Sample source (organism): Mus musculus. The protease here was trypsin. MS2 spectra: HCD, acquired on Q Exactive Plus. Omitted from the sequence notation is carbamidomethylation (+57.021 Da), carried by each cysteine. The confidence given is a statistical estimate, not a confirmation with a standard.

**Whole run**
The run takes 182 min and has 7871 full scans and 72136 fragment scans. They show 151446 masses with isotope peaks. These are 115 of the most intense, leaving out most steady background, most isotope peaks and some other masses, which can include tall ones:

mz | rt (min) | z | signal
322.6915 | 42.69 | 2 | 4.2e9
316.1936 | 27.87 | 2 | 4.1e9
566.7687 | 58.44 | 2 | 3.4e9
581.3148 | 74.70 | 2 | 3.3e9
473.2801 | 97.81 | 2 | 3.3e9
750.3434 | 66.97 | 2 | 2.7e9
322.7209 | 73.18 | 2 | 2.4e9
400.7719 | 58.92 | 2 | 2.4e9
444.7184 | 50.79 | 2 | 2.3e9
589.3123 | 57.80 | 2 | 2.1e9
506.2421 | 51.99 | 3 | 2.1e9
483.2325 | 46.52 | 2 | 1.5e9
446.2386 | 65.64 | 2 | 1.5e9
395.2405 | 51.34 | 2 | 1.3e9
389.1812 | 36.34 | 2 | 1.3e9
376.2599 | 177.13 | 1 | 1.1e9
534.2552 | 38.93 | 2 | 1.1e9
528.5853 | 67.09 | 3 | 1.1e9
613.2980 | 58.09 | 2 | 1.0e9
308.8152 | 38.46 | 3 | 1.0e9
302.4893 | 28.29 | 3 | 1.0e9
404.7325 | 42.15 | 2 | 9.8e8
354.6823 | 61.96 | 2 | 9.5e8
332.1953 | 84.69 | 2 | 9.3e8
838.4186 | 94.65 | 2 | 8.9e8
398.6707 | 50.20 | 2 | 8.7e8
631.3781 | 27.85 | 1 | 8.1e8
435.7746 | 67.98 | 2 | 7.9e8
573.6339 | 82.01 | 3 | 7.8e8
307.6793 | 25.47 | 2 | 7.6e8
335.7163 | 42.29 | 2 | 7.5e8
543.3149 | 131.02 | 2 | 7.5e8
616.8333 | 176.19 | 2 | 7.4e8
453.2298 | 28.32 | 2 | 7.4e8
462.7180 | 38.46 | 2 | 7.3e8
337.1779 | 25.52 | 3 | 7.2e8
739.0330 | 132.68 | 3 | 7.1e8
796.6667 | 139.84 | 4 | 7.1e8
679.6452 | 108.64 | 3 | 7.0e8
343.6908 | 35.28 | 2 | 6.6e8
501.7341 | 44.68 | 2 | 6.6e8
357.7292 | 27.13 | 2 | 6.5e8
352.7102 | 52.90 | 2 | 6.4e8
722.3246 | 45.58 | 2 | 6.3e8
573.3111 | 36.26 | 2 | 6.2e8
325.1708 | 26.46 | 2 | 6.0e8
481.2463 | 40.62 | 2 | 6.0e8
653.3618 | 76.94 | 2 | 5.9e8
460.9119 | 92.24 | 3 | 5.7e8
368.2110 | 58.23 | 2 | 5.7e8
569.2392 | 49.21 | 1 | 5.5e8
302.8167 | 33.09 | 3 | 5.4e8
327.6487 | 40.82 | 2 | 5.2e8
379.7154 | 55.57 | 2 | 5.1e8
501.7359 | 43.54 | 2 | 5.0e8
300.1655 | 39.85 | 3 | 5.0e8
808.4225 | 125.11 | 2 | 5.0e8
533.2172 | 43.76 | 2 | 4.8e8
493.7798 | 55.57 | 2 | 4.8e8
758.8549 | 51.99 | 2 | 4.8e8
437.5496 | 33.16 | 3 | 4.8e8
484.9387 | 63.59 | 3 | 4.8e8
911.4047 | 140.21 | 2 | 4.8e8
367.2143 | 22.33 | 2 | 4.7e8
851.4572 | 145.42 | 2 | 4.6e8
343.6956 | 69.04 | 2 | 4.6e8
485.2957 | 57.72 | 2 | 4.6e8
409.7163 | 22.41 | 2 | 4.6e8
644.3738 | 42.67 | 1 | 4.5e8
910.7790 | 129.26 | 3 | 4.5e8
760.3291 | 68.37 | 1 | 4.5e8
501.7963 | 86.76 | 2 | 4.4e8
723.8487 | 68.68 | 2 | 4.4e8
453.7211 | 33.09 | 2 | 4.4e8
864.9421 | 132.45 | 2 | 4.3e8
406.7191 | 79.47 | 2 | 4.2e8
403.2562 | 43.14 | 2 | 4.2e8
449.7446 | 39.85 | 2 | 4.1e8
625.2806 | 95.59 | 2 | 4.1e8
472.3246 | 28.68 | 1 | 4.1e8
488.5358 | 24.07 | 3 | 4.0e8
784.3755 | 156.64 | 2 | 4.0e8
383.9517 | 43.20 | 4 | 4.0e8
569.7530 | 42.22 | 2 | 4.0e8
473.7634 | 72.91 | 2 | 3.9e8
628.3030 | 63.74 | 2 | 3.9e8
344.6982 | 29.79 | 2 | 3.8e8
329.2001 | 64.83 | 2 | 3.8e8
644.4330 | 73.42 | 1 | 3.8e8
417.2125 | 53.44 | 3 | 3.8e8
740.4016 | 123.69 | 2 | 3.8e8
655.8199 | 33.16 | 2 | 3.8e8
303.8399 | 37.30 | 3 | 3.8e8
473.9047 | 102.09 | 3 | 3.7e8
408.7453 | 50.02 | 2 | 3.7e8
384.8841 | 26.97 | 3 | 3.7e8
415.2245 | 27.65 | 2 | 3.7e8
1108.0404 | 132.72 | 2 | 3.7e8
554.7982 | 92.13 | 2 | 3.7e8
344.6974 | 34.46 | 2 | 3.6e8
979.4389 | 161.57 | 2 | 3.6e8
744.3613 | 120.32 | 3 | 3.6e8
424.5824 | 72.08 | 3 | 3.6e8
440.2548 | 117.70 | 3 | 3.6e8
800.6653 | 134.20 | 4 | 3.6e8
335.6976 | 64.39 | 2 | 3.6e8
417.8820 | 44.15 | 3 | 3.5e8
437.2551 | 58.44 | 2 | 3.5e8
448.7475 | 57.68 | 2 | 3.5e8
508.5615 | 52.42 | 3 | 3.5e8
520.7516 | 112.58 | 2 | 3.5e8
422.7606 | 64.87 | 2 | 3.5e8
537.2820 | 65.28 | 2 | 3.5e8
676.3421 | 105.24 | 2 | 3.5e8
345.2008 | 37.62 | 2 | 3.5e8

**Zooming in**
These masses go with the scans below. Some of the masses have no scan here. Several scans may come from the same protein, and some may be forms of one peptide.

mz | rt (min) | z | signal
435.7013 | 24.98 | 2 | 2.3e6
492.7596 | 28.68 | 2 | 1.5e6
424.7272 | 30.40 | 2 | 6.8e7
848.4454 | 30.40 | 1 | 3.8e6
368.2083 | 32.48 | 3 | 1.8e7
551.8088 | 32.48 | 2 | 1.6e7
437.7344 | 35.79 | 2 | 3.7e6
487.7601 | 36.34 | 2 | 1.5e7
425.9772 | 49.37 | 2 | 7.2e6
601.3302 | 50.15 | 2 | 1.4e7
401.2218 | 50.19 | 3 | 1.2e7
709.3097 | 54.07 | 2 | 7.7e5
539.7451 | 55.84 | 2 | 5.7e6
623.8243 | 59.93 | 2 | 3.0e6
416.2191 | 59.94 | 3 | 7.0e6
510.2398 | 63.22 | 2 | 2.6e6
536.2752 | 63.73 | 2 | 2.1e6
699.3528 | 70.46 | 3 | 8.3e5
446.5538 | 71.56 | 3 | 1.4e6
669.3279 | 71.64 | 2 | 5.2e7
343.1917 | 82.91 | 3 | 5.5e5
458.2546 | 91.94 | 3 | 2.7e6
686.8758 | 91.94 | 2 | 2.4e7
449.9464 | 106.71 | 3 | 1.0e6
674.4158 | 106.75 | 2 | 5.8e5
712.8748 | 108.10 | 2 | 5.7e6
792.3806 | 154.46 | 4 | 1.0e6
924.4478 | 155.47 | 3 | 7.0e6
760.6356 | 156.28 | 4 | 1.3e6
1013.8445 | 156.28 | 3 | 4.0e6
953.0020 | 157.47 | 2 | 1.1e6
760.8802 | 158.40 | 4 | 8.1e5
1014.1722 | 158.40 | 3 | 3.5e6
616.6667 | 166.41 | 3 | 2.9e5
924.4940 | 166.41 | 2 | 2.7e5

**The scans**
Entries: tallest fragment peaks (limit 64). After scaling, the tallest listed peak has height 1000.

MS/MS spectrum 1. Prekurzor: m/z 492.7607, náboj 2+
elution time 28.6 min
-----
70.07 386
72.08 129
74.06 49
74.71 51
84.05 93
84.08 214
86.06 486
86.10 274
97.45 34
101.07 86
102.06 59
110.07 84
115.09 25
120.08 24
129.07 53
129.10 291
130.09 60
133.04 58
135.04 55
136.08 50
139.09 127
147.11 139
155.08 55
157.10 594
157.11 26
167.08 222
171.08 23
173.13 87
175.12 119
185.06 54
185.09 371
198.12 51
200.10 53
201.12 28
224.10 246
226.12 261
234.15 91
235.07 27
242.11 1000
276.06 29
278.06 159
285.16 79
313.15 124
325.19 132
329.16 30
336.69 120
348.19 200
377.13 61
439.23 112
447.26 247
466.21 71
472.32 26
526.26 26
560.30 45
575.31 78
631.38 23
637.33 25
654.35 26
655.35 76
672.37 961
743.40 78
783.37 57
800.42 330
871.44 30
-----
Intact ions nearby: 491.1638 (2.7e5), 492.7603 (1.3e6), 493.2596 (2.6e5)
Fragment ions: 147.11 -> y1, 234.15 -> y2, 348.19 -> y3, 447.26 -> y4, 575.31 -> y5, 672.37 -> y6, 336.69 -> y6(2+), 743.40 -> y7, 800.42 -> y8, 185.09 -> b2, 242.11 -> b3, 313.15 -> b4, 637.33 -> b7, 129.10 -> y1-H2O, 130.09 -> y1-NH3, 654.35 -> y6-H2O, 655.35 -> y6-NH3, 167.08 -> b2-H2O, 224.10 -> b3-H2O, 86.06 -> a1, 157.10 -> a2, 285.16 -> a4, 129.07 -> int AG, 198.12 -> int PQ-CO, 200.10 -> int AGA, 226.12 -> int PQ, 325.19 -> int PQV, 439.23 -> int PQVN, 526.26 -> int PQVNS, 70.07 -> imm. P, 72.08 -> imm. V, 84.05 -> imm. Q-NH3, 84.08 -> imm. K-NH3, 101.07 -> imm. Q
Putative peptide: (ac)-AAGAPQVNSK
Reliability: probable
From: Neurabin-2 (Ppp1r9b, Q6R891)

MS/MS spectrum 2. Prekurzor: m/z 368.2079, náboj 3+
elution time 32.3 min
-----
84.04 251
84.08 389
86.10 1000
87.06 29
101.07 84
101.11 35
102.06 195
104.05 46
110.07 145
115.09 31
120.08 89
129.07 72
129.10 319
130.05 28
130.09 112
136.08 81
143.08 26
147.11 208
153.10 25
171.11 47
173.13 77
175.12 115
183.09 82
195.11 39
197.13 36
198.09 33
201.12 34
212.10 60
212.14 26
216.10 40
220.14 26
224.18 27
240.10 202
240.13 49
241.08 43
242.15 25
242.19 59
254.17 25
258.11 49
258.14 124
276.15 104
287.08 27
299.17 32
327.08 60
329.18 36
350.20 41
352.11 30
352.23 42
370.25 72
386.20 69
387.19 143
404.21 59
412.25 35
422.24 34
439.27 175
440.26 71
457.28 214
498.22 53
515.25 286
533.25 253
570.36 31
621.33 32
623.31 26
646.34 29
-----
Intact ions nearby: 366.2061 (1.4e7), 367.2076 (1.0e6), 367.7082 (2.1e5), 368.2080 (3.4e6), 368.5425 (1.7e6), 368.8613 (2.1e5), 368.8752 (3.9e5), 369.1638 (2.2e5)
Fragment ions: 147.11 -> y1, 276.15 -> y2, 404.21 -> y3, 533.25 -> y4, 646.34 -> y5, 242.19 -> b2, 370.25 -> b3, 457.28 -> b4, 570.36 -> b5, 129.10 -> y1-H2O, 130.09 -> y1-NH3, 258.14 -> y2-H2O, 386.20 -> y3-H2O, 387.19 -> y3-NH3, 515.25 -> y4-H2O, 224.18 -> b2-H2O, 352.23 -> b3-H2O, 439.27 -> b4-H2O, 220.14 -> b4-H2O(2+), 101.11 -> a1, 173.13 -> int SL-CO, 198.09 -> int QS-H2O, 201.12 -> int SL, 216.10 -> int QS, 240.10 -> int EQ-H2O, 242.15 -> int LQ, 258.11 -> int EQ, 84.04 -> imm. E-H2O, 84.08 -> imm. K-NH3, 86.10 -> imm. L/I, 101.07 -> imm. Q, 102.06 -> imm. E
Putative peptide: KLQSLEQEK
Reliability: confident
From: Neurabin-2 (Ppp1r9b, Q6R891)

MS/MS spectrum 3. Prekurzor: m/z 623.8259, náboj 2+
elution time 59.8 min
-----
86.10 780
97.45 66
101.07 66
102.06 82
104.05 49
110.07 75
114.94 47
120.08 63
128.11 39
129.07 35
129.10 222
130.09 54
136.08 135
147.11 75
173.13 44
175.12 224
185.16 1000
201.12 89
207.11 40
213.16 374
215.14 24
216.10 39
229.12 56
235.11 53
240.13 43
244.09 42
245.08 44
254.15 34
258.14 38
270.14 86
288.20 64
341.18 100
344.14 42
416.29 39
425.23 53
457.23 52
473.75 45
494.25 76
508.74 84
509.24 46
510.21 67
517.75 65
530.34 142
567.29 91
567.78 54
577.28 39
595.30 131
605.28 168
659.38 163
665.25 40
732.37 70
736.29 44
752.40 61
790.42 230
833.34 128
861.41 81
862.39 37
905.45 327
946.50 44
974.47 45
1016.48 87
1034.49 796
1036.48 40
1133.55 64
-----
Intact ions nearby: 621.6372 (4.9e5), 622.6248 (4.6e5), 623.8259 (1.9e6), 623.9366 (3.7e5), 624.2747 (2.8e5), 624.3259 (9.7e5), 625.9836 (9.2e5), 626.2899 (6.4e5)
Fragment ions: 175.12 -> y1, 288.20 -> y2, 416.29 -> y3, 530.34 -> y4, 659.38 -> y5, 790.42 -> y6, 905.45 -> y7, 1034.49 -> y8, 517.75 -> y8(2+), 1133.55 -> y9, 567.29 -> y9(2+), 213.16 -> b2, 457.23 -> b4, 1016.48 -> y8-H2O, 508.74 -> y8-H2O(2+), 509.24 -> y8-NH3(2+), 185.16 -> a2, 201.12 -> int VE-CO, 216.10 -> int EN-CO, 229.12 -> int VE, 244.09 -> int EN, 245.08 -> int ED, 344.14 -> int VED, 86.10 -> imm. L/I, 102.06 -> imm. E, 104.05 -> imm. M
Putative peptide: LVEDMENKIR
Reliability: confident
From: F-actin-capping protein subunit beta (Capzb, P47757)

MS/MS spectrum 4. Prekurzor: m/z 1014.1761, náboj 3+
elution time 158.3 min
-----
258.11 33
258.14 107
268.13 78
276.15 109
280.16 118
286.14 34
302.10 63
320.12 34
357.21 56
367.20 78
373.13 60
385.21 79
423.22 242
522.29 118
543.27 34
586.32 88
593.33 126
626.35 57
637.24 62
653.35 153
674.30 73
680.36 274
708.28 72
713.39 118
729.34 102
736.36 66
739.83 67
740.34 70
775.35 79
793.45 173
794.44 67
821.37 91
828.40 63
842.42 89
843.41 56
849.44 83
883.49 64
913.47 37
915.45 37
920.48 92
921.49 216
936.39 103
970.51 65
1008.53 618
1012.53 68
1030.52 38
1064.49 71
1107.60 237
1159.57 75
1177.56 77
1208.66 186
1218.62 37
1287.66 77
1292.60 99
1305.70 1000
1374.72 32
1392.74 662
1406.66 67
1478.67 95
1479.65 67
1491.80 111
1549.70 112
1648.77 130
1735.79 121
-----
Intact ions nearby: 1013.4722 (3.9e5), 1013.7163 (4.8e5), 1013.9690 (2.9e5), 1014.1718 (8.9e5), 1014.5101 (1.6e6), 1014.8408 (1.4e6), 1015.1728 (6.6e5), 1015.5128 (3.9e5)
Fragment ions: 276.15 -> y2, 423.22 -> y3, 522.29 -> y4, 593.33 -> y5, 680.36 -> y6, 793.45 -> y7, 921.49 -> y8, 1008.53 -> y9, 1107.60 -> y10, 1208.66 -> y11, 1305.70 -> y12, 653.35 -> y12(2+), 1392.74 -> y13, 1491.80 -> y14, 320.12 -> b3, 637.24 -> b6, 708.28 -> b7, 821.37 -> b8, 936.39 -> b9, 1064.49 -> b10, 1177.56 -> b11, 1292.60 -> b12, 1478.67 -> b14, 739.83 -> b14(2+), 1549.70 -> b15, 775.35 -> b15(2+), 1648.77 -> b16, 1735.79 -> b17, 258.14 -> y2-H2O, 1374.72 -> y13-H2O, 1159.57 -> b11-H2O, 258.11 -> int ADA, 286.14 -> int DAV, 302.10 -> int DAD, 357.21 -> int LDK, 373.13 -> int DADA, 385.21 -> int VSPT, 626.35 -> int PTVSQL, 740.34 -> b14(2+) 13C
Putative peptide: FN(deam)GSTEALDKLDADAVSPTVSQLSAVFEK
Reliability: probable
From: Neurabin-2 (Ppp1r9b, Q6R891)

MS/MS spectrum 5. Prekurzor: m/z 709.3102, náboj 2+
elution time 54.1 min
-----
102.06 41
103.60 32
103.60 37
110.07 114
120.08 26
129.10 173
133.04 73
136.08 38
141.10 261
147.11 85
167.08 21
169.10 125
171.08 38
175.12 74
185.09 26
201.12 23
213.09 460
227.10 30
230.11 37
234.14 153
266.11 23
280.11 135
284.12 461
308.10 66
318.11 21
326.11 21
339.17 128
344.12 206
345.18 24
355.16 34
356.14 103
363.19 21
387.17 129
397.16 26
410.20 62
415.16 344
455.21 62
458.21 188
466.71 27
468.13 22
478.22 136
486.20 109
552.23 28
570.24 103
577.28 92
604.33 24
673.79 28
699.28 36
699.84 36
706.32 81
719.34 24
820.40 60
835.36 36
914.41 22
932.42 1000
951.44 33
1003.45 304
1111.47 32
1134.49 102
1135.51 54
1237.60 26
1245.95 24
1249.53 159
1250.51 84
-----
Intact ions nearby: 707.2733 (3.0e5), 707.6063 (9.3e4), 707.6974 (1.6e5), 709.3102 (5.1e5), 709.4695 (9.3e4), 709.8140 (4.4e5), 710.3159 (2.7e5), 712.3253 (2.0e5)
Fragment ions: 147.11 -> y1, 234.14 -> y2, 363.19 -> y3, 478.22 -> y4, 577.28 -> y5, 706.32 -> y6, 835.36 -> y7, 932.42 -> y8, 466.71 -> y8(2+), 1003.45 -> y9, 1134.49 -> y10, 1249.53 -> y11, 673.79 -> y12(2+), 169.10 -> b2, 284.12 -> b3, 415.16 -> b4, 486.20 -> b5, 129.10 -> y1-H2O, 345.18 -> y3-H2O, 914.41 -> y8-H2O, 266.11 -> b3-H2O, 397.16 -> b4-H2O, 141.10 -> a2, 387.17 -> a4, 458.21 -> a5, 185.09 -> int PD-CO, 213.09 -> int PD, 227.10 -> int PE, 318.11 -> int DMA, 344.12 -> int PDM, 356.14 -> int PEE, 455.21 -> int PEEV, 570.24 -> int PEEVD, 699.28 -> int PEEVDE, 102.06 -> imm. E
Putative peptide: APDMAPEEVDESK
Reliability: confident
From: Neurabin-2 (Ppp1r9b, Q6R891)
Apparently also in the isolation window: CFCMTDDKVDK (2+, m/z 709.79): 308.10 -> b2, 468.13 -> b3, 604.33 -> y5, 820.40 -> y7, 951.44 -> y8, 1111.47 -> y9

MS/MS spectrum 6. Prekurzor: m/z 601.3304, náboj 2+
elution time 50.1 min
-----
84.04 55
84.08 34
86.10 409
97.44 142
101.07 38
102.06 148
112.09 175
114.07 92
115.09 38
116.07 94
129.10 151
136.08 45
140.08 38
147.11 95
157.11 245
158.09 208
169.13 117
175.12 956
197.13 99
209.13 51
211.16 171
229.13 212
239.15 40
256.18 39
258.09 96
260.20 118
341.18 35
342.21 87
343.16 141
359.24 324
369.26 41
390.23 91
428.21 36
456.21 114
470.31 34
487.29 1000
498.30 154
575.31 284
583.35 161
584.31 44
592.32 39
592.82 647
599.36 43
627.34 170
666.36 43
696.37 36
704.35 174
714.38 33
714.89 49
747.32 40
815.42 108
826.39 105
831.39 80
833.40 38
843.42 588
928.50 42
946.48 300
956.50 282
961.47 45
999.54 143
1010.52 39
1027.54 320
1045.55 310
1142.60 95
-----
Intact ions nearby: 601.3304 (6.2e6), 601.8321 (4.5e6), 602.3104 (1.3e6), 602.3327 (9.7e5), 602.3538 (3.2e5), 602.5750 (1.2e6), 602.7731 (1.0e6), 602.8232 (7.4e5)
Fragment ions: 175.12 -> y1, 359.24 -> y3, 575.31 -> y5, 704.35 -> y6, 833.40 -> y7, 946.48 -> y8, 1045.55 -> y9, 256.18 -> b2, 369.26 -> b3, 498.30 -> b4, 627.34 -> b5, 714.38 -> b6, 843.42 -> b7, 956.50 -> b8, 1027.54 -> b9, 157.11 -> y1-H2O, 158.09 -> y1-NH3, 229.13 -> y2-NH3, 342.21 -> y3-NH3, 239.15 -> b2-NH3, 696.37 -> b6-H2O, 826.39 -> b7-NH3, 1010.52 -> b9-NH3, 470.31 -> a4, 999.54 -> a9, 592.32 -> precursor-H2O(2+), 592.82 -> precursor-NH3(2+), 84.04 -> imm. E-H2O, 86.10 -> imm. L/I, 102.06 -> imm. E, 112.09 -> imm. R-NH3
Putative peptide: RVLEESELAR
Reliability: confident
From: Neurabin-2 (Ppp1r9b, Q6R891)

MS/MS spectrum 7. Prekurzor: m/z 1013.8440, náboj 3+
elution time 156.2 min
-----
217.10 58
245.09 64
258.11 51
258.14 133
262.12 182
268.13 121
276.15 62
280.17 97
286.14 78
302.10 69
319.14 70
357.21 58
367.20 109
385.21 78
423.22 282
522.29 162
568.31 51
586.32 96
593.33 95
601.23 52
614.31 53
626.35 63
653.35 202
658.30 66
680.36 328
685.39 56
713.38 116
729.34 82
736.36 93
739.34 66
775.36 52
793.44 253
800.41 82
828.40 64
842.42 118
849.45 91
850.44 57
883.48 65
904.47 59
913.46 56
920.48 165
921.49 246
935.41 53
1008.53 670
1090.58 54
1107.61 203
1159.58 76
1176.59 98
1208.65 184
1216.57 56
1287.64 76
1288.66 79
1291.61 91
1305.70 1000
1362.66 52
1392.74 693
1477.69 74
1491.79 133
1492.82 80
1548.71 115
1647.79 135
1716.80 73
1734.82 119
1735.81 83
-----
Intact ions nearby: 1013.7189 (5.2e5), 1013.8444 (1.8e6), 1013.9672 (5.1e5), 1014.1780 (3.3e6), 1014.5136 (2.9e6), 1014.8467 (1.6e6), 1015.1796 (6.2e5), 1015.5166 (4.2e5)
Relative to scan 4, the neutral mass is about 1.00 Da lighter. The peaks in common include that scan's y8, y9, y10, y11, y12, y12(2+), y13 and y14. Moved by the same mass, divided by the ion's charge: scan 4's b9 to 935.41, b12 to 1291.61, b14 to 1477.69, b14(2+) to 739.34, b15 to 1548.71.
Fragment ions: 276.15 -> y2, 423.22 -> y3, 522.29 -> y4, 593.33 -> y5, 680.36 -> y6, 793.44 -> y7, 921.49 -> y8, 1008.53 -> y9, 1107.61 -> y10, 1208.65 -> y11, 1305.70 -> y12, 653.35 -> y12(2+), 1392.74 -> y13, 1491.79 -> y14, 262.12 -> b2, 319.14 -> b3, 935.41 -> b9, 1176.59 -> b11, 1291.61 -> b12, 1362.66 -> b13, 1477.69 -> b14, 739.34 -> b14(2+), 1548.71 -> b15, 1647.79 -> b16, 1734.82 -> b17, 258.14 -> y2-H2O, 904.47 -> y8-NH3, 1090.58 -> y10-NH3, 245.09 -> b2-NH3, 1716.80 -> b17-H2O, 258.11 -> int ADA, 286.14 -> int DAV, 302.10 -> int DAD, 357.21 -> int LDK, 385.21 -> int VSPT, 626.35 -> int PTVSQL
Putative peptide: FNGSTEALDKLDADAVSPTVSQLSAVFEK
Reliability: confident
From: Neurabin-2 (Ppp1r9b, Q6R891)

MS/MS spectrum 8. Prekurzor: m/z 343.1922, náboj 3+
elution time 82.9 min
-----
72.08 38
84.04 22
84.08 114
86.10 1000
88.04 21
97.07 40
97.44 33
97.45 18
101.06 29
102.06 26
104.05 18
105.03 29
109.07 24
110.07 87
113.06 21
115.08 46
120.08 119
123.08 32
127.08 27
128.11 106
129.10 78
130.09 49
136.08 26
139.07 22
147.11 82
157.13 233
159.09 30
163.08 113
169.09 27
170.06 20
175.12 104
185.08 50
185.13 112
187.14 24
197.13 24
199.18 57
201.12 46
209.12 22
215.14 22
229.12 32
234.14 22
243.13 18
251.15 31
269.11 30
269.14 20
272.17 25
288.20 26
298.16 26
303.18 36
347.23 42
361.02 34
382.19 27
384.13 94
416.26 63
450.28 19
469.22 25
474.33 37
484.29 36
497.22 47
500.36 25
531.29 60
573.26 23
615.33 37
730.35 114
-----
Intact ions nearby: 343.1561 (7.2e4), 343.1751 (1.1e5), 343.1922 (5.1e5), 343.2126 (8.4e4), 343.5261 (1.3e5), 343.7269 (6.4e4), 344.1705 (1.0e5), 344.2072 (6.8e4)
Fragment ions: 147.11 -> y1, 234.14 -> y2, 347.23 -> y3, 484.29 -> y4, 615.33 -> y5, 730.35 -> y6, 185.13 -> b2, 129.10 -> y1-H2O, 130.09 -> y1-NH3, 157.13 -> a2, 201.12 -> int LS, 229.12 -> int ID, 251.15 -> int HL, 269.11 -> int MH, 382.19 -> int MHL, 384.13 -> int DMH, 469.22 -> int MHLS, 497.22 -> int IDMH, 84.08 -> imm. K-NH3, 86.10 -> imm. L/I, 88.04 -> imm. D, 104.05 -> imm. M, 110.07 -> imm. H
Putative peptide: ALIDMHLSK
Reliability: confident
From: Ankyrin repeat and sterile alpha motif domain-containing protein 1B (Anks1b, Q8BIZ1)

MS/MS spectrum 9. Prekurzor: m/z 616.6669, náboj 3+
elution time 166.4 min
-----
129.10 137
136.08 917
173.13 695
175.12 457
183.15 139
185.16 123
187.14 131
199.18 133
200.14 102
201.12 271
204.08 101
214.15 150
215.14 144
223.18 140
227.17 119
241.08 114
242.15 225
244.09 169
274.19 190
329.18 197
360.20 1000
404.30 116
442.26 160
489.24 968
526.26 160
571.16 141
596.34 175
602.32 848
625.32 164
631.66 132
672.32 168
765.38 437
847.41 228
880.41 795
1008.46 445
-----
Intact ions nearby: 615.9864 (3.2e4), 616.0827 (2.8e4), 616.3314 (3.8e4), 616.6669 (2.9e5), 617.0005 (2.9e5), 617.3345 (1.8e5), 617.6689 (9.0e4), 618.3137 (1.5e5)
Fragment ions: 175.12 -> y1, 360.20 -> y4, 489.24 -> y5, 602.32 -> y6, 765.38 -> y7, 880.41 -> y8, 1008.46 -> y9, 201.12 -> b2, 329.18 -> b3, 442.26 -> b4, 596.34 -> b6-H2O, 173.13 -> a2, 187.14 -> int TL-CO, 199.18 -> int LL-CO, 214.15 -> int LQ-CO, 215.14 -> int TL, 227.17 -> int LL, 242.15 -> int LQ, 244.09 -> int QD, 136.08 -> imm. Y
Putative peptide: SLQIATLLQDYLEGAGR
Reliability: confident
From: Ankyrin repeat and sterile alpha motif domain-containing protein 1B (Anks1b, Q8BIZ1)

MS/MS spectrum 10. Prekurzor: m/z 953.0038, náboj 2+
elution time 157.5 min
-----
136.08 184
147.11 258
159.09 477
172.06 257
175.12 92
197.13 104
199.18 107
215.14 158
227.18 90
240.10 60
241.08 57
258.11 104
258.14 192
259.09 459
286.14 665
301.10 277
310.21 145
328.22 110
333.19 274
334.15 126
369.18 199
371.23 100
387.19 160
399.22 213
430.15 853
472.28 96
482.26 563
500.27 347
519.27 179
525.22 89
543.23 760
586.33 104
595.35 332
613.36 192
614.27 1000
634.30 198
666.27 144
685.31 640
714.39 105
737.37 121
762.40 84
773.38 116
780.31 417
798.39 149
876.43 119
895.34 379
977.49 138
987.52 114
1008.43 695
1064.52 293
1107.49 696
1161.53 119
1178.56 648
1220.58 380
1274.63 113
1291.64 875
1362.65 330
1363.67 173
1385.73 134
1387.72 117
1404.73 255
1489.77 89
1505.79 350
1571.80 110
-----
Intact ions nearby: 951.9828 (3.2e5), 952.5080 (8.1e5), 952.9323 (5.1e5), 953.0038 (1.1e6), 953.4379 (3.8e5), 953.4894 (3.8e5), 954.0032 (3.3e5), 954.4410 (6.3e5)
Fragment ions: no assignments
Putative peptide: not identified

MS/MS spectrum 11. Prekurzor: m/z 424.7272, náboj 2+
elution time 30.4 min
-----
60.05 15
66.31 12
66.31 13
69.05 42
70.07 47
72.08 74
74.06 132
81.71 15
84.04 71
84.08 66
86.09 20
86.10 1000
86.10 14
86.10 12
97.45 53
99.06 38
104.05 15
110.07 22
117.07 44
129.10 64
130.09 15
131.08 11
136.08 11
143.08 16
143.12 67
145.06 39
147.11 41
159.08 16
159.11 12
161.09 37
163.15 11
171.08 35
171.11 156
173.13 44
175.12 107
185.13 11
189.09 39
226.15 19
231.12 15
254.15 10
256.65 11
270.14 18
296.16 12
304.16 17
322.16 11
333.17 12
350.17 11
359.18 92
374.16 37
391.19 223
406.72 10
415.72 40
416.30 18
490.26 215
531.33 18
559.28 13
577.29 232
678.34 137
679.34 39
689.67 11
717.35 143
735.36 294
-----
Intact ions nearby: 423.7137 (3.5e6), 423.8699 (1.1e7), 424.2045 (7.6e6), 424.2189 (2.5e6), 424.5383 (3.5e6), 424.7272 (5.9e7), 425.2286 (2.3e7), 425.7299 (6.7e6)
Fragment ions: 175.12 -> y1, 304.16 -> y2, 391.19 -> y3, 490.26 -> y4, 577.29 -> y5, 678.34 -> y6, 735.36 -> y7, 171.11 -> b2, 374.16 -> y3-NH3, 559.28 -> y5-H2O, 717.35 -> y7-H2O, 359.18 -> y7-H2O(2+), 254.15 -> b3-H2O, 143.12 -> a2, 415.72 -> precursor-H2O(2+), 131.08 -> int GT-CO, 159.08 -> int GT, 161.09 -> int TS-CO, 171.08 -> int TS-H2O, 189.09 -> int TS, 60.05 -> imm. S, 72.08 -> imm. V, 74.06 -> imm. T, 84.04 -> imm. E-H2O, 86.10 -> imm. L/I
Putative peptide: LGTSVSER
Reliability: confident
From: Neurabin-2 (Ppp1r9b, Q6R891)

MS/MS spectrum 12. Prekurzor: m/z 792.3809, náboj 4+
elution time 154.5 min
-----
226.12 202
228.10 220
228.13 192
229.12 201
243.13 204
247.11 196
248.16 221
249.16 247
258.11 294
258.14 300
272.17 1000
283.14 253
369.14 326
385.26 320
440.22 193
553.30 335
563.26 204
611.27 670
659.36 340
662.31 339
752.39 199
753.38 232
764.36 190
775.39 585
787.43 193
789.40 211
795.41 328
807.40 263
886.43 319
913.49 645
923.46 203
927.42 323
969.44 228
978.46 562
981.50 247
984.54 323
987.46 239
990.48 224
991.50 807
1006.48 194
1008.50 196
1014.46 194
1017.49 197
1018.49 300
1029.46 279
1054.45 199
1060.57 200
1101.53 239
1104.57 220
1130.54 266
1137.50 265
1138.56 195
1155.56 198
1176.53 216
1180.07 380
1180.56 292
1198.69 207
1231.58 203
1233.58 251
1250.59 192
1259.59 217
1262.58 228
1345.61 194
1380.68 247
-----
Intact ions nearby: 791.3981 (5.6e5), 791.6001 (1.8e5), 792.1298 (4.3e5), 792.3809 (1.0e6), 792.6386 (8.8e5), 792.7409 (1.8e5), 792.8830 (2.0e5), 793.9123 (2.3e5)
Fragment ions: 248.16 -> y2, 553.30 -> y5, 795.41 -> y7, 981.50 -> y8, 1233.58 -> y10, 987.46 -> y16(2+), 1101.53 -> y18(2+), 1180.56 -> y20(2+), 927.42 -> y24(3+), 1018.49 -> y27(3+), 978.46 -> y16-H2O(2+), 789.40 -> b8-H2O
Putative peptide: IATTSGLYGTN(deam)LMEHTEIDHWLEFSATK
Reliability: likely
Other possibilities: IATTSGLYGTNLMEHTEIDHWLEFSATK via the M+1 peak - unlikely
From: Bifunctional glutamate/proline--tRNA ligase (Eprs1, Q8CGC7), if the peptide is right

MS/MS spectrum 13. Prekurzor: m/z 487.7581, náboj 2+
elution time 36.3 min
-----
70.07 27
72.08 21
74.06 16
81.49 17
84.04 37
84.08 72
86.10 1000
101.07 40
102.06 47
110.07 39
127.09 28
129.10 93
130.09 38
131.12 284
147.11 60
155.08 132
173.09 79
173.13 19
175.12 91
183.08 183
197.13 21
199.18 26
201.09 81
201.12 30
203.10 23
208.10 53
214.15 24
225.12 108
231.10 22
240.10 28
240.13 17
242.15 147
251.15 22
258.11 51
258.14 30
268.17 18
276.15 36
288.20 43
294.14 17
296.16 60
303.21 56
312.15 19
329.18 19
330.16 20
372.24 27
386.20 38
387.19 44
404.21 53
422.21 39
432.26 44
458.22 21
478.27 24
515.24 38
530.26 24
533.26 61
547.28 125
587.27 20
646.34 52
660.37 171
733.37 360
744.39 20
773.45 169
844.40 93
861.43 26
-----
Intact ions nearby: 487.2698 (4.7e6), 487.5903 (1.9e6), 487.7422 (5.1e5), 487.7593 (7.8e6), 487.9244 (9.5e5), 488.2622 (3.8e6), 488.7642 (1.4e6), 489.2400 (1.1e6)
Compared with scan 2, this peptide measures about 128.10 Da lighter. Shared peaks include that scan's y1, y2, y3, y4 and y5. Shifted by that mass: that scan's b3 to 242.15 (b2 here), b4 to 329.18 (b3 here).
Fragment ions: 147.11 -> y1, 276.15 -> y2, 404.21 -> y3, 533.26 -> y4, 646.34 -> y5, 733.37 -> y6, 861.43 -> y7, 242.15 -> b2, 329.18 -> b3, 129.10 -> y1-H2O, 130.09 -> y1-NH3, 258.14 -> y2-H2O, 386.20 -> y3-H2O, 387.19 -> y3-NH3, 515.24 -> y4-H2O, 844.40 -> y7-NH3, 422.21 -> y7-H2O(2+), 225.12 -> b2-NH3, 312.15 -> b3-NH3, 214.15 -> a2, 173.13 -> int SL-CO, 201.12 -> int SL, 240.10 -> int EQ-H2O, 258.11 -> int EQ, 330.16 -> int SLE, 458.22 -> int QSLE, 84.04 -> imm. E-H2O, 84.08 -> imm. K-NH3, 86.10 -> imm. L/I, 101.07 -> imm. Q, 102.06 -> imm. E
Putative peptide: LQSLEQEK
Reliability: probable
From: Neurabin-2 (Ppp1r9b, Q6R891)

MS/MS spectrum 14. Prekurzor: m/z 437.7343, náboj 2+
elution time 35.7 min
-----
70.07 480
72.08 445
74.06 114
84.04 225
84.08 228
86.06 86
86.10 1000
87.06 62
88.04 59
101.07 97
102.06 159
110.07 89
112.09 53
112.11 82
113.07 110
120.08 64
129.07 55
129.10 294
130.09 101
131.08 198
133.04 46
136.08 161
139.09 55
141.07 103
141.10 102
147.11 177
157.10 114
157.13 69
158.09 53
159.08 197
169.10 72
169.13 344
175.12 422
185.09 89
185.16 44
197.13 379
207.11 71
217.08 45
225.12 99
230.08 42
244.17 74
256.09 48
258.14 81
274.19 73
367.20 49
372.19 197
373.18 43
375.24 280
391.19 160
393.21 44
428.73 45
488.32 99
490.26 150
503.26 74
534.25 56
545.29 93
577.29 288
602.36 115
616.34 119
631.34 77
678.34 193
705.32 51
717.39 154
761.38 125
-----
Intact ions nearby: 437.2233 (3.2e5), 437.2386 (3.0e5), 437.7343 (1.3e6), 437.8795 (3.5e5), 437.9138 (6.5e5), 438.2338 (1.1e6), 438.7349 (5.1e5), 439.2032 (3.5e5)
Relative to scan 11, this peptide measures about 26.01 Da heavier. Recurring here: that scan's y1, y3, y4, y5 and y6. Moved by the same mass: that scan's b2 to 197.13.
Fragment ions: 175.12 -> y1, 391.19 -> y3, 490.26 -> y4, 577.29 -> y5, 678.34 -> y6, 197.13 -> b2, 158.09 -> y1-NH3, 373.18 -> y3-H2O, 367.20 -> b4-H2O, 112.11 -> a1, 169.13 -> a2, 428.73 -> precursor-H2O(2+), 72.08 -> imm. V, 74.06 -> imm. T, 84.04 -> imm. E-H2O, 86.10 -> imm. L/I, 102.06 -> imm. E, 112.09 -> imm. R-NH3
Putative peptide: (+26)-LGTSVSER
Reliability: possible
From: Neurabin-2 (Ppp1r9b, Q6R891), if the peptide is right

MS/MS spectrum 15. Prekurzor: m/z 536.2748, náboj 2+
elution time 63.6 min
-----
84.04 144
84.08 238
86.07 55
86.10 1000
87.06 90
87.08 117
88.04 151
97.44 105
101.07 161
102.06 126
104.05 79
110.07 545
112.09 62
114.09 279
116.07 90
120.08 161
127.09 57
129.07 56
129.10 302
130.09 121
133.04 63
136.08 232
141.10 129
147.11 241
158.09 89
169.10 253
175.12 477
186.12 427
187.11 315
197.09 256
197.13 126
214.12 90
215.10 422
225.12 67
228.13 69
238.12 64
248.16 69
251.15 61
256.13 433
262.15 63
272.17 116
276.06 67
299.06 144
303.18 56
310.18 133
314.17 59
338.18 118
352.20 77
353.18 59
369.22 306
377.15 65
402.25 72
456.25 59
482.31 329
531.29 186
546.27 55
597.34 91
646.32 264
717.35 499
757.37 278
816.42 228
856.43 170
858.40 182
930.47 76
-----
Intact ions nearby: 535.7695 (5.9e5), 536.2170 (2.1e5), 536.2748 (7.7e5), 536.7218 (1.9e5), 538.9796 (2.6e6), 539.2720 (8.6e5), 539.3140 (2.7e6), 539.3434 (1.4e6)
Fragment ions: 175.12 -> y1, 303.18 -> y3, 531.29 -> y5, 816.42 -> y8, 256.13 -> b3, 158.09 -> y1-NH3, 238.12 -> b3-H2O, 127.09 -> a2, 228.13 -> a3, 86.10 -> imm. L/I, 88.04 -> imm. D, 112.09 -> imm. R-NH3
Putative peptide: GPTDIGDIGAR
Reliability: unlikely
From: Orexigenic neuropeptide QRFP (Qrfp, Q8CE23), if the peptide is right

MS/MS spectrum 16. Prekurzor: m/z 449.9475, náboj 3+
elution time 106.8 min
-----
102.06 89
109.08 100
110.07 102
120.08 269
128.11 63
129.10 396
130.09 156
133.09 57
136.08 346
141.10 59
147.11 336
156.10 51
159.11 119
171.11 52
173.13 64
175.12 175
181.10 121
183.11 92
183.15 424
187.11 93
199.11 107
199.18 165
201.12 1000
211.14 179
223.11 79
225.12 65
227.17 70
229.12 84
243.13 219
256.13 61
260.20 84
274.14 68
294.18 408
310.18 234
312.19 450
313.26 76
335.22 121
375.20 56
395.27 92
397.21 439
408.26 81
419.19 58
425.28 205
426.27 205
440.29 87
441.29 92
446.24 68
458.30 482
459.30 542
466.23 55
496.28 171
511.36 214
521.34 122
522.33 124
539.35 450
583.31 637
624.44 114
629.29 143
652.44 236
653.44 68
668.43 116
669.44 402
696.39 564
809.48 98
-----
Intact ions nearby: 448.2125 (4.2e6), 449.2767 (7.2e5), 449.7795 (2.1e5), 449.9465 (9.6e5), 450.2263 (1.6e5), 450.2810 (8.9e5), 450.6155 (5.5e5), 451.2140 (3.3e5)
Fragment ions: 147.11 -> y1, 310.18 -> y2, 397.21 -> y3, 199.11 -> y3(2+), 496.28 -> y4, 583.31 -> y5, 696.39 -> y6, 809.48 -> y7, 426.27 -> b4, 539.35 -> b5, 652.44 -> b6, 129.10 -> y1-H2O, 130.09 -> y1-NH3, 211.14 -> b2-NH3, 408.26 -> b4-H2O, 521.34 -> b5-H2O, 522.33 -> b5-NH3, 511.36 -> a5, 624.44 -> a6, 256.13 -> int SVS-H2O, 274.14 -> int SVS, 294.18 -> int PTI-H2O, 312.19 -> int PTI, 425.28 -> int PTII, 136.08 -> imm. Y
Putative peptide: KVPTIILSVSYK
Reliability: confident
From: Ankyrin repeat and sterile alpha motif domain-containing protein 1B (Anks1b, Q8BIZ1)

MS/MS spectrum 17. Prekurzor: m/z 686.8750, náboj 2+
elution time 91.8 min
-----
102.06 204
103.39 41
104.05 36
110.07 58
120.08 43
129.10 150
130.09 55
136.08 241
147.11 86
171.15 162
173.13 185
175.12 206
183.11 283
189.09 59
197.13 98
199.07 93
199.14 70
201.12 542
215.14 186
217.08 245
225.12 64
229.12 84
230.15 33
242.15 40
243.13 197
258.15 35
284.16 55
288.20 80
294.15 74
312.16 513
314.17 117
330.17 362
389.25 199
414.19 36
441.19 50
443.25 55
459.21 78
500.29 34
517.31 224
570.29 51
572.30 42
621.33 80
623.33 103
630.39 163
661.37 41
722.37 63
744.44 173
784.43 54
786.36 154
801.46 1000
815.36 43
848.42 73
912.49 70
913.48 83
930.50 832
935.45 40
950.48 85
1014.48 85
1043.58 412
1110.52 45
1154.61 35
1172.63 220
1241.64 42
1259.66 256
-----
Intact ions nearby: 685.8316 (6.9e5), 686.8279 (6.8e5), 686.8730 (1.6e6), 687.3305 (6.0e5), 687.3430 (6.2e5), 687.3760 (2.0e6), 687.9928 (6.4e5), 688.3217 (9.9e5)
Fragment ions: 175.12 -> y1, 288.20 -> y2, 389.25 -> y3, 517.31 -> y4, 630.39 -> y5, 744.44 -> y6, 801.46 -> y7, 930.50 -> y8, 1043.58 -> y9, 1172.63 -> y10, 1259.66 -> y11, 201.12 -> b2, 330.17 -> b3, 443.25 -> b4, 572.30 -> b5, 500.29 -> y4-NH3, 784.43 -> y7-NH3, 912.49 -> y8-H2O, 1154.61 -> y10-H2O, 1241.64 -> y11-H2O, 621.33 -> y11-H2O(2+), 183.11 -> b2-H2O, 312.16 -> b3-H2O, 173.13 -> a2, 189.09 -> int SE-CO, 197.13 -> int TL-H2O, 199.07 -> int SE-H2O, 215.14 -> int TL, 217.08 -> int SE, 225.12 -> int EL-H2O, 242.15 -> int LQ, 243.13 -> int EL, 459.21 -> int SELE, 102.06 -> imm. E
Putative peptide: ISELEGNLQTLR
Reliability: confident
From: Neurabin-2 (Ppp1r9b, Q6R891)

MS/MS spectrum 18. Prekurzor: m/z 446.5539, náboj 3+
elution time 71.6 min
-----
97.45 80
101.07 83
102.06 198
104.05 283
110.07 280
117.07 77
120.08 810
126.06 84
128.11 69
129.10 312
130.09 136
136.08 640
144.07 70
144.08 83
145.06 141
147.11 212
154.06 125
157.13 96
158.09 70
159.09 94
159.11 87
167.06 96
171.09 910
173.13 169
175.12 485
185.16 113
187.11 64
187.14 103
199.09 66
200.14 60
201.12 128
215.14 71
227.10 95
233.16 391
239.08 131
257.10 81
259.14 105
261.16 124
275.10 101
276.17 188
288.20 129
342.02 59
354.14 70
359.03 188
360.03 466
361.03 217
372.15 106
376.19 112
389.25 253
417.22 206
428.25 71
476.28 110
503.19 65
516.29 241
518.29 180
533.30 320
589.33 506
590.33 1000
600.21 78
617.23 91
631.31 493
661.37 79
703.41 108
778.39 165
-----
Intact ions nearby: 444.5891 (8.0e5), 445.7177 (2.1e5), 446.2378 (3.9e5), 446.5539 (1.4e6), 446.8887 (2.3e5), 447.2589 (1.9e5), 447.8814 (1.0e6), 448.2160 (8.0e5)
Fragment ions: 175.12 -> y1, 276.17 -> y2, 389.25 -> y3, 476.28 -> y4, 533.30 -> y5, 590.33 -> y6, 703.41 -> y7, 145.06 -> b2, 158.09 -> y1-NH3, 259.14 -> y2-NH3, 372.15 -> b5-H2O, 503.19 -> b6-H2O, 617.23 -> b7-H2O, 117.07 -> a2, 104.05 -> imm. M
Putative peptide: SGSGTMNLGGSLTR
Reliability: confident
From: F-actin-capping protein subunit beta (Capzb, P47757)

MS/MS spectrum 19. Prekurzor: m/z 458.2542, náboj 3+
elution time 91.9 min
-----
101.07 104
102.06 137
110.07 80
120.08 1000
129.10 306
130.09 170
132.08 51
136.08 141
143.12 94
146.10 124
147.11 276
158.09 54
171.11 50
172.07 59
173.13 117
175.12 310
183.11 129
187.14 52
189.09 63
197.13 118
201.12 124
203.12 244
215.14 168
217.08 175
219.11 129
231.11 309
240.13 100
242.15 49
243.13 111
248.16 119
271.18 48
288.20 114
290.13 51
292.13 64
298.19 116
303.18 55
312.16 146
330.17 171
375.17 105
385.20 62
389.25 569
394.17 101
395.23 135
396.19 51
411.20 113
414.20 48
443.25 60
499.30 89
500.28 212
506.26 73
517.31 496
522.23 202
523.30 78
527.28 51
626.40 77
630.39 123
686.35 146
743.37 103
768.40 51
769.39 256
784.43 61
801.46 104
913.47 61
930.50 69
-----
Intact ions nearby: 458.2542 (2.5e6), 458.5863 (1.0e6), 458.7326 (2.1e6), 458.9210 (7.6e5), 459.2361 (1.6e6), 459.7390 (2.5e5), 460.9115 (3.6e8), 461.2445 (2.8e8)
The same neutral mass as scan 17, at another charge and at about the same time. Recurring here: that scan's b4, y1, y2, y3, y4, y5, y7 and y8.
Fragment ions: 175.12 -> y1, 288.20 -> y2, 389.25 -> y3, 517.31 -> y4, 630.39 -> y5, 801.46 -> y7, 930.50 -> y8, 201.12 -> b2, 330.17 -> b3, 443.25 -> b4, 158.09 -> y1-NH3, 271.18 -> y2-NH3, 499.30 -> y4-H2O, 500.28 -> y4-NH3, 784.43 -> y7-NH3, 913.47 -> y8-NH3, 183.11 -> b2-H2O, 312.16 -> b3-H2O, 173.13 -> a2, 414.20 -> int LEGN, 101.07 -> imm. Q, 102.06 -> imm. E
Putative peptide: ISELEGNLQTLR
Reliability: confident
From: Neurabin-2 (Ppp1r9b, Q6R891)

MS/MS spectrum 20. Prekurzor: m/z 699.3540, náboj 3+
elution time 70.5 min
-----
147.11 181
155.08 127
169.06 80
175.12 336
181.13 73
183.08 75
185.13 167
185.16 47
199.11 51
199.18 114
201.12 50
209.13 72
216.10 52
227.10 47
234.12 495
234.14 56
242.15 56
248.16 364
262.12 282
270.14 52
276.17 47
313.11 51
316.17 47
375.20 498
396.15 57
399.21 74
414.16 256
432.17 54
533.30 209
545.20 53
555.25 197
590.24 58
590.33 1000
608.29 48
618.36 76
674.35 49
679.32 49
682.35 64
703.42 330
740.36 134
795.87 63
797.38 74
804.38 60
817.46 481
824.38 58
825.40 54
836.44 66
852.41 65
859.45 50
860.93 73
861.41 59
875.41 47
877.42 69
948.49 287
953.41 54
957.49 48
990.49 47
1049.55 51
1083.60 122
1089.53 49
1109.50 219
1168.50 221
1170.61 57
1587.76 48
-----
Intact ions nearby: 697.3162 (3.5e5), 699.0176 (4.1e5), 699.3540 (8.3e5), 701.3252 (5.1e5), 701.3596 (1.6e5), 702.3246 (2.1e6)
Fragment ions: 147.11 -> y1, 248.16 -> y2, 608.29 -> y6, 679.32 -> y7, 877.42 -> y9, 740.36 -> y15(2+), 804.38 -> y16(2+), 860.93 -> y17(2+), 262.12 -> b2, 375.20 -> b3, 795.87 -> y16-NH3(2+), 852.41 -> y17-NH3(2+), 234.12 -> a2, 270.14 -> int PTA
Putative peptide: NFLLQGSSTNRPTASTGDTK via the M+1 peak
Reliability: confident
From: Rab effector MyRIP (Myrip, Q8K3I4)

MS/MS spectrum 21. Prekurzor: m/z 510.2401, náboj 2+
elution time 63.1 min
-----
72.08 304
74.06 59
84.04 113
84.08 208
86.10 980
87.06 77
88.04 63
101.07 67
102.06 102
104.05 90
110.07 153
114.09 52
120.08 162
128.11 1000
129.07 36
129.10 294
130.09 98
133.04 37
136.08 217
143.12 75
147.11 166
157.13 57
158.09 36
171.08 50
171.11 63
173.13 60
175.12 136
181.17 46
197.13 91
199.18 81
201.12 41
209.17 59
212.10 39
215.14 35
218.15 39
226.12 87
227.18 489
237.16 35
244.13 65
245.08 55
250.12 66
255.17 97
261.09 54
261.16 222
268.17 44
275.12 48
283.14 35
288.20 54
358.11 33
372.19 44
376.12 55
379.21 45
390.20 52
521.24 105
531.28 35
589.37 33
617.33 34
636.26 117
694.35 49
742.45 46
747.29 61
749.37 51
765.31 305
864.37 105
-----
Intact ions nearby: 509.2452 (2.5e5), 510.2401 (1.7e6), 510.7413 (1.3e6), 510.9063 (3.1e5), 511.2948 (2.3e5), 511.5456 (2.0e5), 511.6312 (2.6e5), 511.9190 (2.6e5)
Fragment ions: 147.11 -> y1, 261.16 -> y2, 390.20 -> y3, 521.24 -> y4, 636.26 -> y5, 765.31 -> y6, 864.37 -> y7, 255.17 -> b2, 129.10 -> y1-H2O, 130.09 -> y1-NH3, 244.13 -> y2-NH3, 372.19 -> y3-H2O, 747.29 -> y6-H2O, 237.16 -> b2-H2O, 128.11 -> a1, 227.18 -> a2, 245.08 -> int ED, 261.09 -> int ME, 358.11 -> int EDM-H2O, 376.12 -> int EDM, 72.08 -> imm. V, 84.04 -> imm. E-H2O, 84.08 -> imm. K-NH3, 86.10 -> imm. L/I, 87.06 -> imm. N, 88.04 -> imm. D, 102.06 -> imm. E, 104.05 -> imm. M
Putative peptide: (ac)-LVEDMENK
Reliability: probable
From: F-actin-capping protein subunit beta (Capzb, P47757)

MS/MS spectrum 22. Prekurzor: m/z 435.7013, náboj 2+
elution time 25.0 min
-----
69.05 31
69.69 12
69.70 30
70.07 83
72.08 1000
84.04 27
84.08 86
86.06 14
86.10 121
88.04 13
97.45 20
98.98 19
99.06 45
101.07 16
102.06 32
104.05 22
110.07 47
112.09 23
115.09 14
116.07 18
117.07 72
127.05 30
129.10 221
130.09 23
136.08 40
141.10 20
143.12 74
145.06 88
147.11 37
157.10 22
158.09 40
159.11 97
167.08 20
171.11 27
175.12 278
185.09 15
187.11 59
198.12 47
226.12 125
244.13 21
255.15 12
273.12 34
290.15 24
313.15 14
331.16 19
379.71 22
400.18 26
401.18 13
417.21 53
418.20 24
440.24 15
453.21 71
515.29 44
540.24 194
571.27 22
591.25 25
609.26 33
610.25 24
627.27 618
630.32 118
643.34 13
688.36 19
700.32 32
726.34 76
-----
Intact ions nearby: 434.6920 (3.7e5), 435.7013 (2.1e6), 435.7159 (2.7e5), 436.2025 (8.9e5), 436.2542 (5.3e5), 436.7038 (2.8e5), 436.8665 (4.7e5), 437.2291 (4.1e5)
Fragment ions: 175.12 -> y1, 290.15 -> y2, 453.21 -> y3, 540.24 -> y4, 627.27 -> y5, 726.34 -> y6, 145.06 -> b2, 244.13 -> b3, 331.16 -> b4, 158.09 -> y1-NH3, 273.12 -> y2-NH3, 609.26 -> y5-H2O, 127.05 -> b2-H2O, 226.12 -> b3-H2O, 313.15 -> b4-H2O, 400.18 -> b5-H2O, 117.07 -> a2, 159.11 -> int SV-CO, 187.11 -> int SV, 72.08 -> imm. V, 88.04 -> imm. D, 112.09 -> imm. R-NH3, 136.08 -> imm. Y
Putative peptide: GSVSSYDR
Reliability: confident
From: Protein kinase C and casein kinase substrate in neurons protein 1 (Pacsin1, Q61644)

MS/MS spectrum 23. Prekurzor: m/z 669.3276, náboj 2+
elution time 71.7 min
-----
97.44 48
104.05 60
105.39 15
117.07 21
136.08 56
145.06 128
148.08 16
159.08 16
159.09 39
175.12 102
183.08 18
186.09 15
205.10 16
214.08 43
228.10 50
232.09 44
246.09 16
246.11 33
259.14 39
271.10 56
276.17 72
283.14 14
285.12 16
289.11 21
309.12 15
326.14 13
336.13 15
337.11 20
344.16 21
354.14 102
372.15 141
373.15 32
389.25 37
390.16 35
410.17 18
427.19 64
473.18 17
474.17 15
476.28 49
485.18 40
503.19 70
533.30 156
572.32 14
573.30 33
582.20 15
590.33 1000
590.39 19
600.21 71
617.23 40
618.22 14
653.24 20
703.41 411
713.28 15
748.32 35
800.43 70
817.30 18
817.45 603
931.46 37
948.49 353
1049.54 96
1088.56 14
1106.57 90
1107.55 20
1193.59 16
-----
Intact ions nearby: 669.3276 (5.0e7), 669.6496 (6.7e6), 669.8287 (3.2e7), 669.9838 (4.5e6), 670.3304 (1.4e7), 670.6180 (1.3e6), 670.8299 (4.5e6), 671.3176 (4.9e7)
Same neutral mass as scan 18, at another charge and at about the same time. The peaks in common include that scan's b2, y1, y2, y3, y4, y5, y6 and y7.
Fragment ions: 175.12 -> y1, 276.17 -> y2, 389.25 -> y3, 476.28 -> y4, 533.30 -> y5, 590.33 -> y6, 703.41 -> y7, 817.45 -> y8, 948.49 -> y9, 1049.54 -> y10, 1106.57 -> y11, 1193.59 -> y12, 145.06 -> b2, 232.09 -> b3, 289.11 -> b4, 390.16 -> b5, 259.14 -> y2-NH3, 572.32 -> y6-H2O, 573.30 -> y6-NH3, 800.43 -> y8-NH3, 931.46 -> y9-NH3, 214.08 -> b3-H2O, 271.10 -> b4-H2O, 372.15 -> b5-H2O, 503.19 -> b6-H2O, 618.22 -> b7-NH3, 117.07 -> a2, 159.08 -> int GT, 228.10 -> int SGT-H2O, 246.11 -> int SGT, 104.05 -> imm. M
Putative peptide: SGSGTMNLGGSLTR
Reliability: confident
From: F-actin-capping protein subunit beta (Capzb, P47757)

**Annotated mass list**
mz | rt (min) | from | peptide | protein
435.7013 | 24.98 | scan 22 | GSVSSYDR | Pacsin1
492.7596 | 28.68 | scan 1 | (ac)-AAGAPQVNSK | Ppp1r9b
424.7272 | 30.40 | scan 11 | LGTSVSER | Ppp1r9b
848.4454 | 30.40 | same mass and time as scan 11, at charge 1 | LGTSVSER | Ppp1r9b
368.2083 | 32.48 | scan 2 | KLQSLEQEK | Ppp1r9b
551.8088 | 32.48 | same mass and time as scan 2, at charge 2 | KLQSLEQEK | Ppp1r9b
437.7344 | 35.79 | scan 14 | (+26)-LGTSVSER (uncertain) | Ppp1r9b, if the peptide is right
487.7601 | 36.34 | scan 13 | LQSLEQEK | Ppp1r9b
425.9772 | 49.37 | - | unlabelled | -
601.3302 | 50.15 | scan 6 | RVLEESELAR | Ppp1r9b
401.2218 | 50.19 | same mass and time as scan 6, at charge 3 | RVLEESELAR | Ppp1r9b
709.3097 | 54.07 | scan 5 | APDMAPEEVDESK | Ppp1r9b
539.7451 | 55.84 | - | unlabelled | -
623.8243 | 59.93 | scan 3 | LVEDMENKIR | Capzb
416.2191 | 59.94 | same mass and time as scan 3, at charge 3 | LVEDMENKIR | Capzb
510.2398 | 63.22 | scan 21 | (ac)-LVEDMENK | Capzb
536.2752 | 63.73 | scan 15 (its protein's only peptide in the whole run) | GPTDIGDIGAR (only a guess) | Qrfp, if the peptide is right (rests on one peptide)
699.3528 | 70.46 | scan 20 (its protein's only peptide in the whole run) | NFLLQGSSTNRPTASTGDTK via the M+1 peak | Myrip (rests on one peptide)
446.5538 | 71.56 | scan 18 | SGSGTMNLGGSLTR | Capzb
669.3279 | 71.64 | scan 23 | SGSGTMNLGGSLTR | Capzb
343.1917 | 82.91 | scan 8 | ALIDMHLSK | Anks1b
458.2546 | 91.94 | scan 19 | ISELEGNLQTLR | Ppp1r9b
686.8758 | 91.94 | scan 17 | ISELEGNLQTLR | Ppp1r9b
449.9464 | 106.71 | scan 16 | KVPTIILSVSYK | Anks1b
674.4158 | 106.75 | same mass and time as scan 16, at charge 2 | KVPTIILSVSYK | Anks1b
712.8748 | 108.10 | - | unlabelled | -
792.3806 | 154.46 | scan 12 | IATTSGLYGTN(deam)LMEHTEIDHWLEFSATK (uncertain) | Eprs1, if the peptide is right
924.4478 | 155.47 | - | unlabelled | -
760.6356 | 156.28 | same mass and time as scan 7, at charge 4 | FNGSTEALDKLDADAVSPTVSQLSAVFEK | Ppp1r9b
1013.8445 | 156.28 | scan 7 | FNGSTEALDKLDADAVSPTVSQLSAVFEK | Ppp1r9b
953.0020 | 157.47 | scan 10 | unlabelled | -
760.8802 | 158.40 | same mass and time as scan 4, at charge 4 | FN(deam)GSTEALDKLDADAVSPTVSQLSAVFEK | Ppp1r9b
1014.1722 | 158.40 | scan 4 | FN(deam)GSTEALDKLDADAVSPTVSQLSAVFEK | Ppp1r9b
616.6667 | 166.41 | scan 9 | SLQIATLLQDYLEGAGR | Anks1b
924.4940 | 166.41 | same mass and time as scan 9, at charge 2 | SLQIATLLQDYLEGAGR | Anks1b

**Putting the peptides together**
- Scans 1, 2, 4, 5, 6, 7, 11, 13, 17 and 19: 8 peptides of Neurabin-2 (Ppp1r9b, Q6R891). These scans cover residues 113-120, 189-217, 233-242, 371-383, 691-699, 781-790 and 801-812 of its 817 residues. Scan 14 may belong here too.
- Scans 3, 18, 21 and 23: 3 peptides of F-actin-capping protein subunit beta (Capzb, P47757). These scans cover residues 182-195 and 216-225 of its 277 residues.
- Scans 8, 9 and 16: 3 peptides of Ankyrin repeat and sterile alpha motif domain-containing protein 1B (Anks1b, Q8BIZ1). These scans cover residues 274-290, 725-733 and 1100-1111 of its 1259 residues.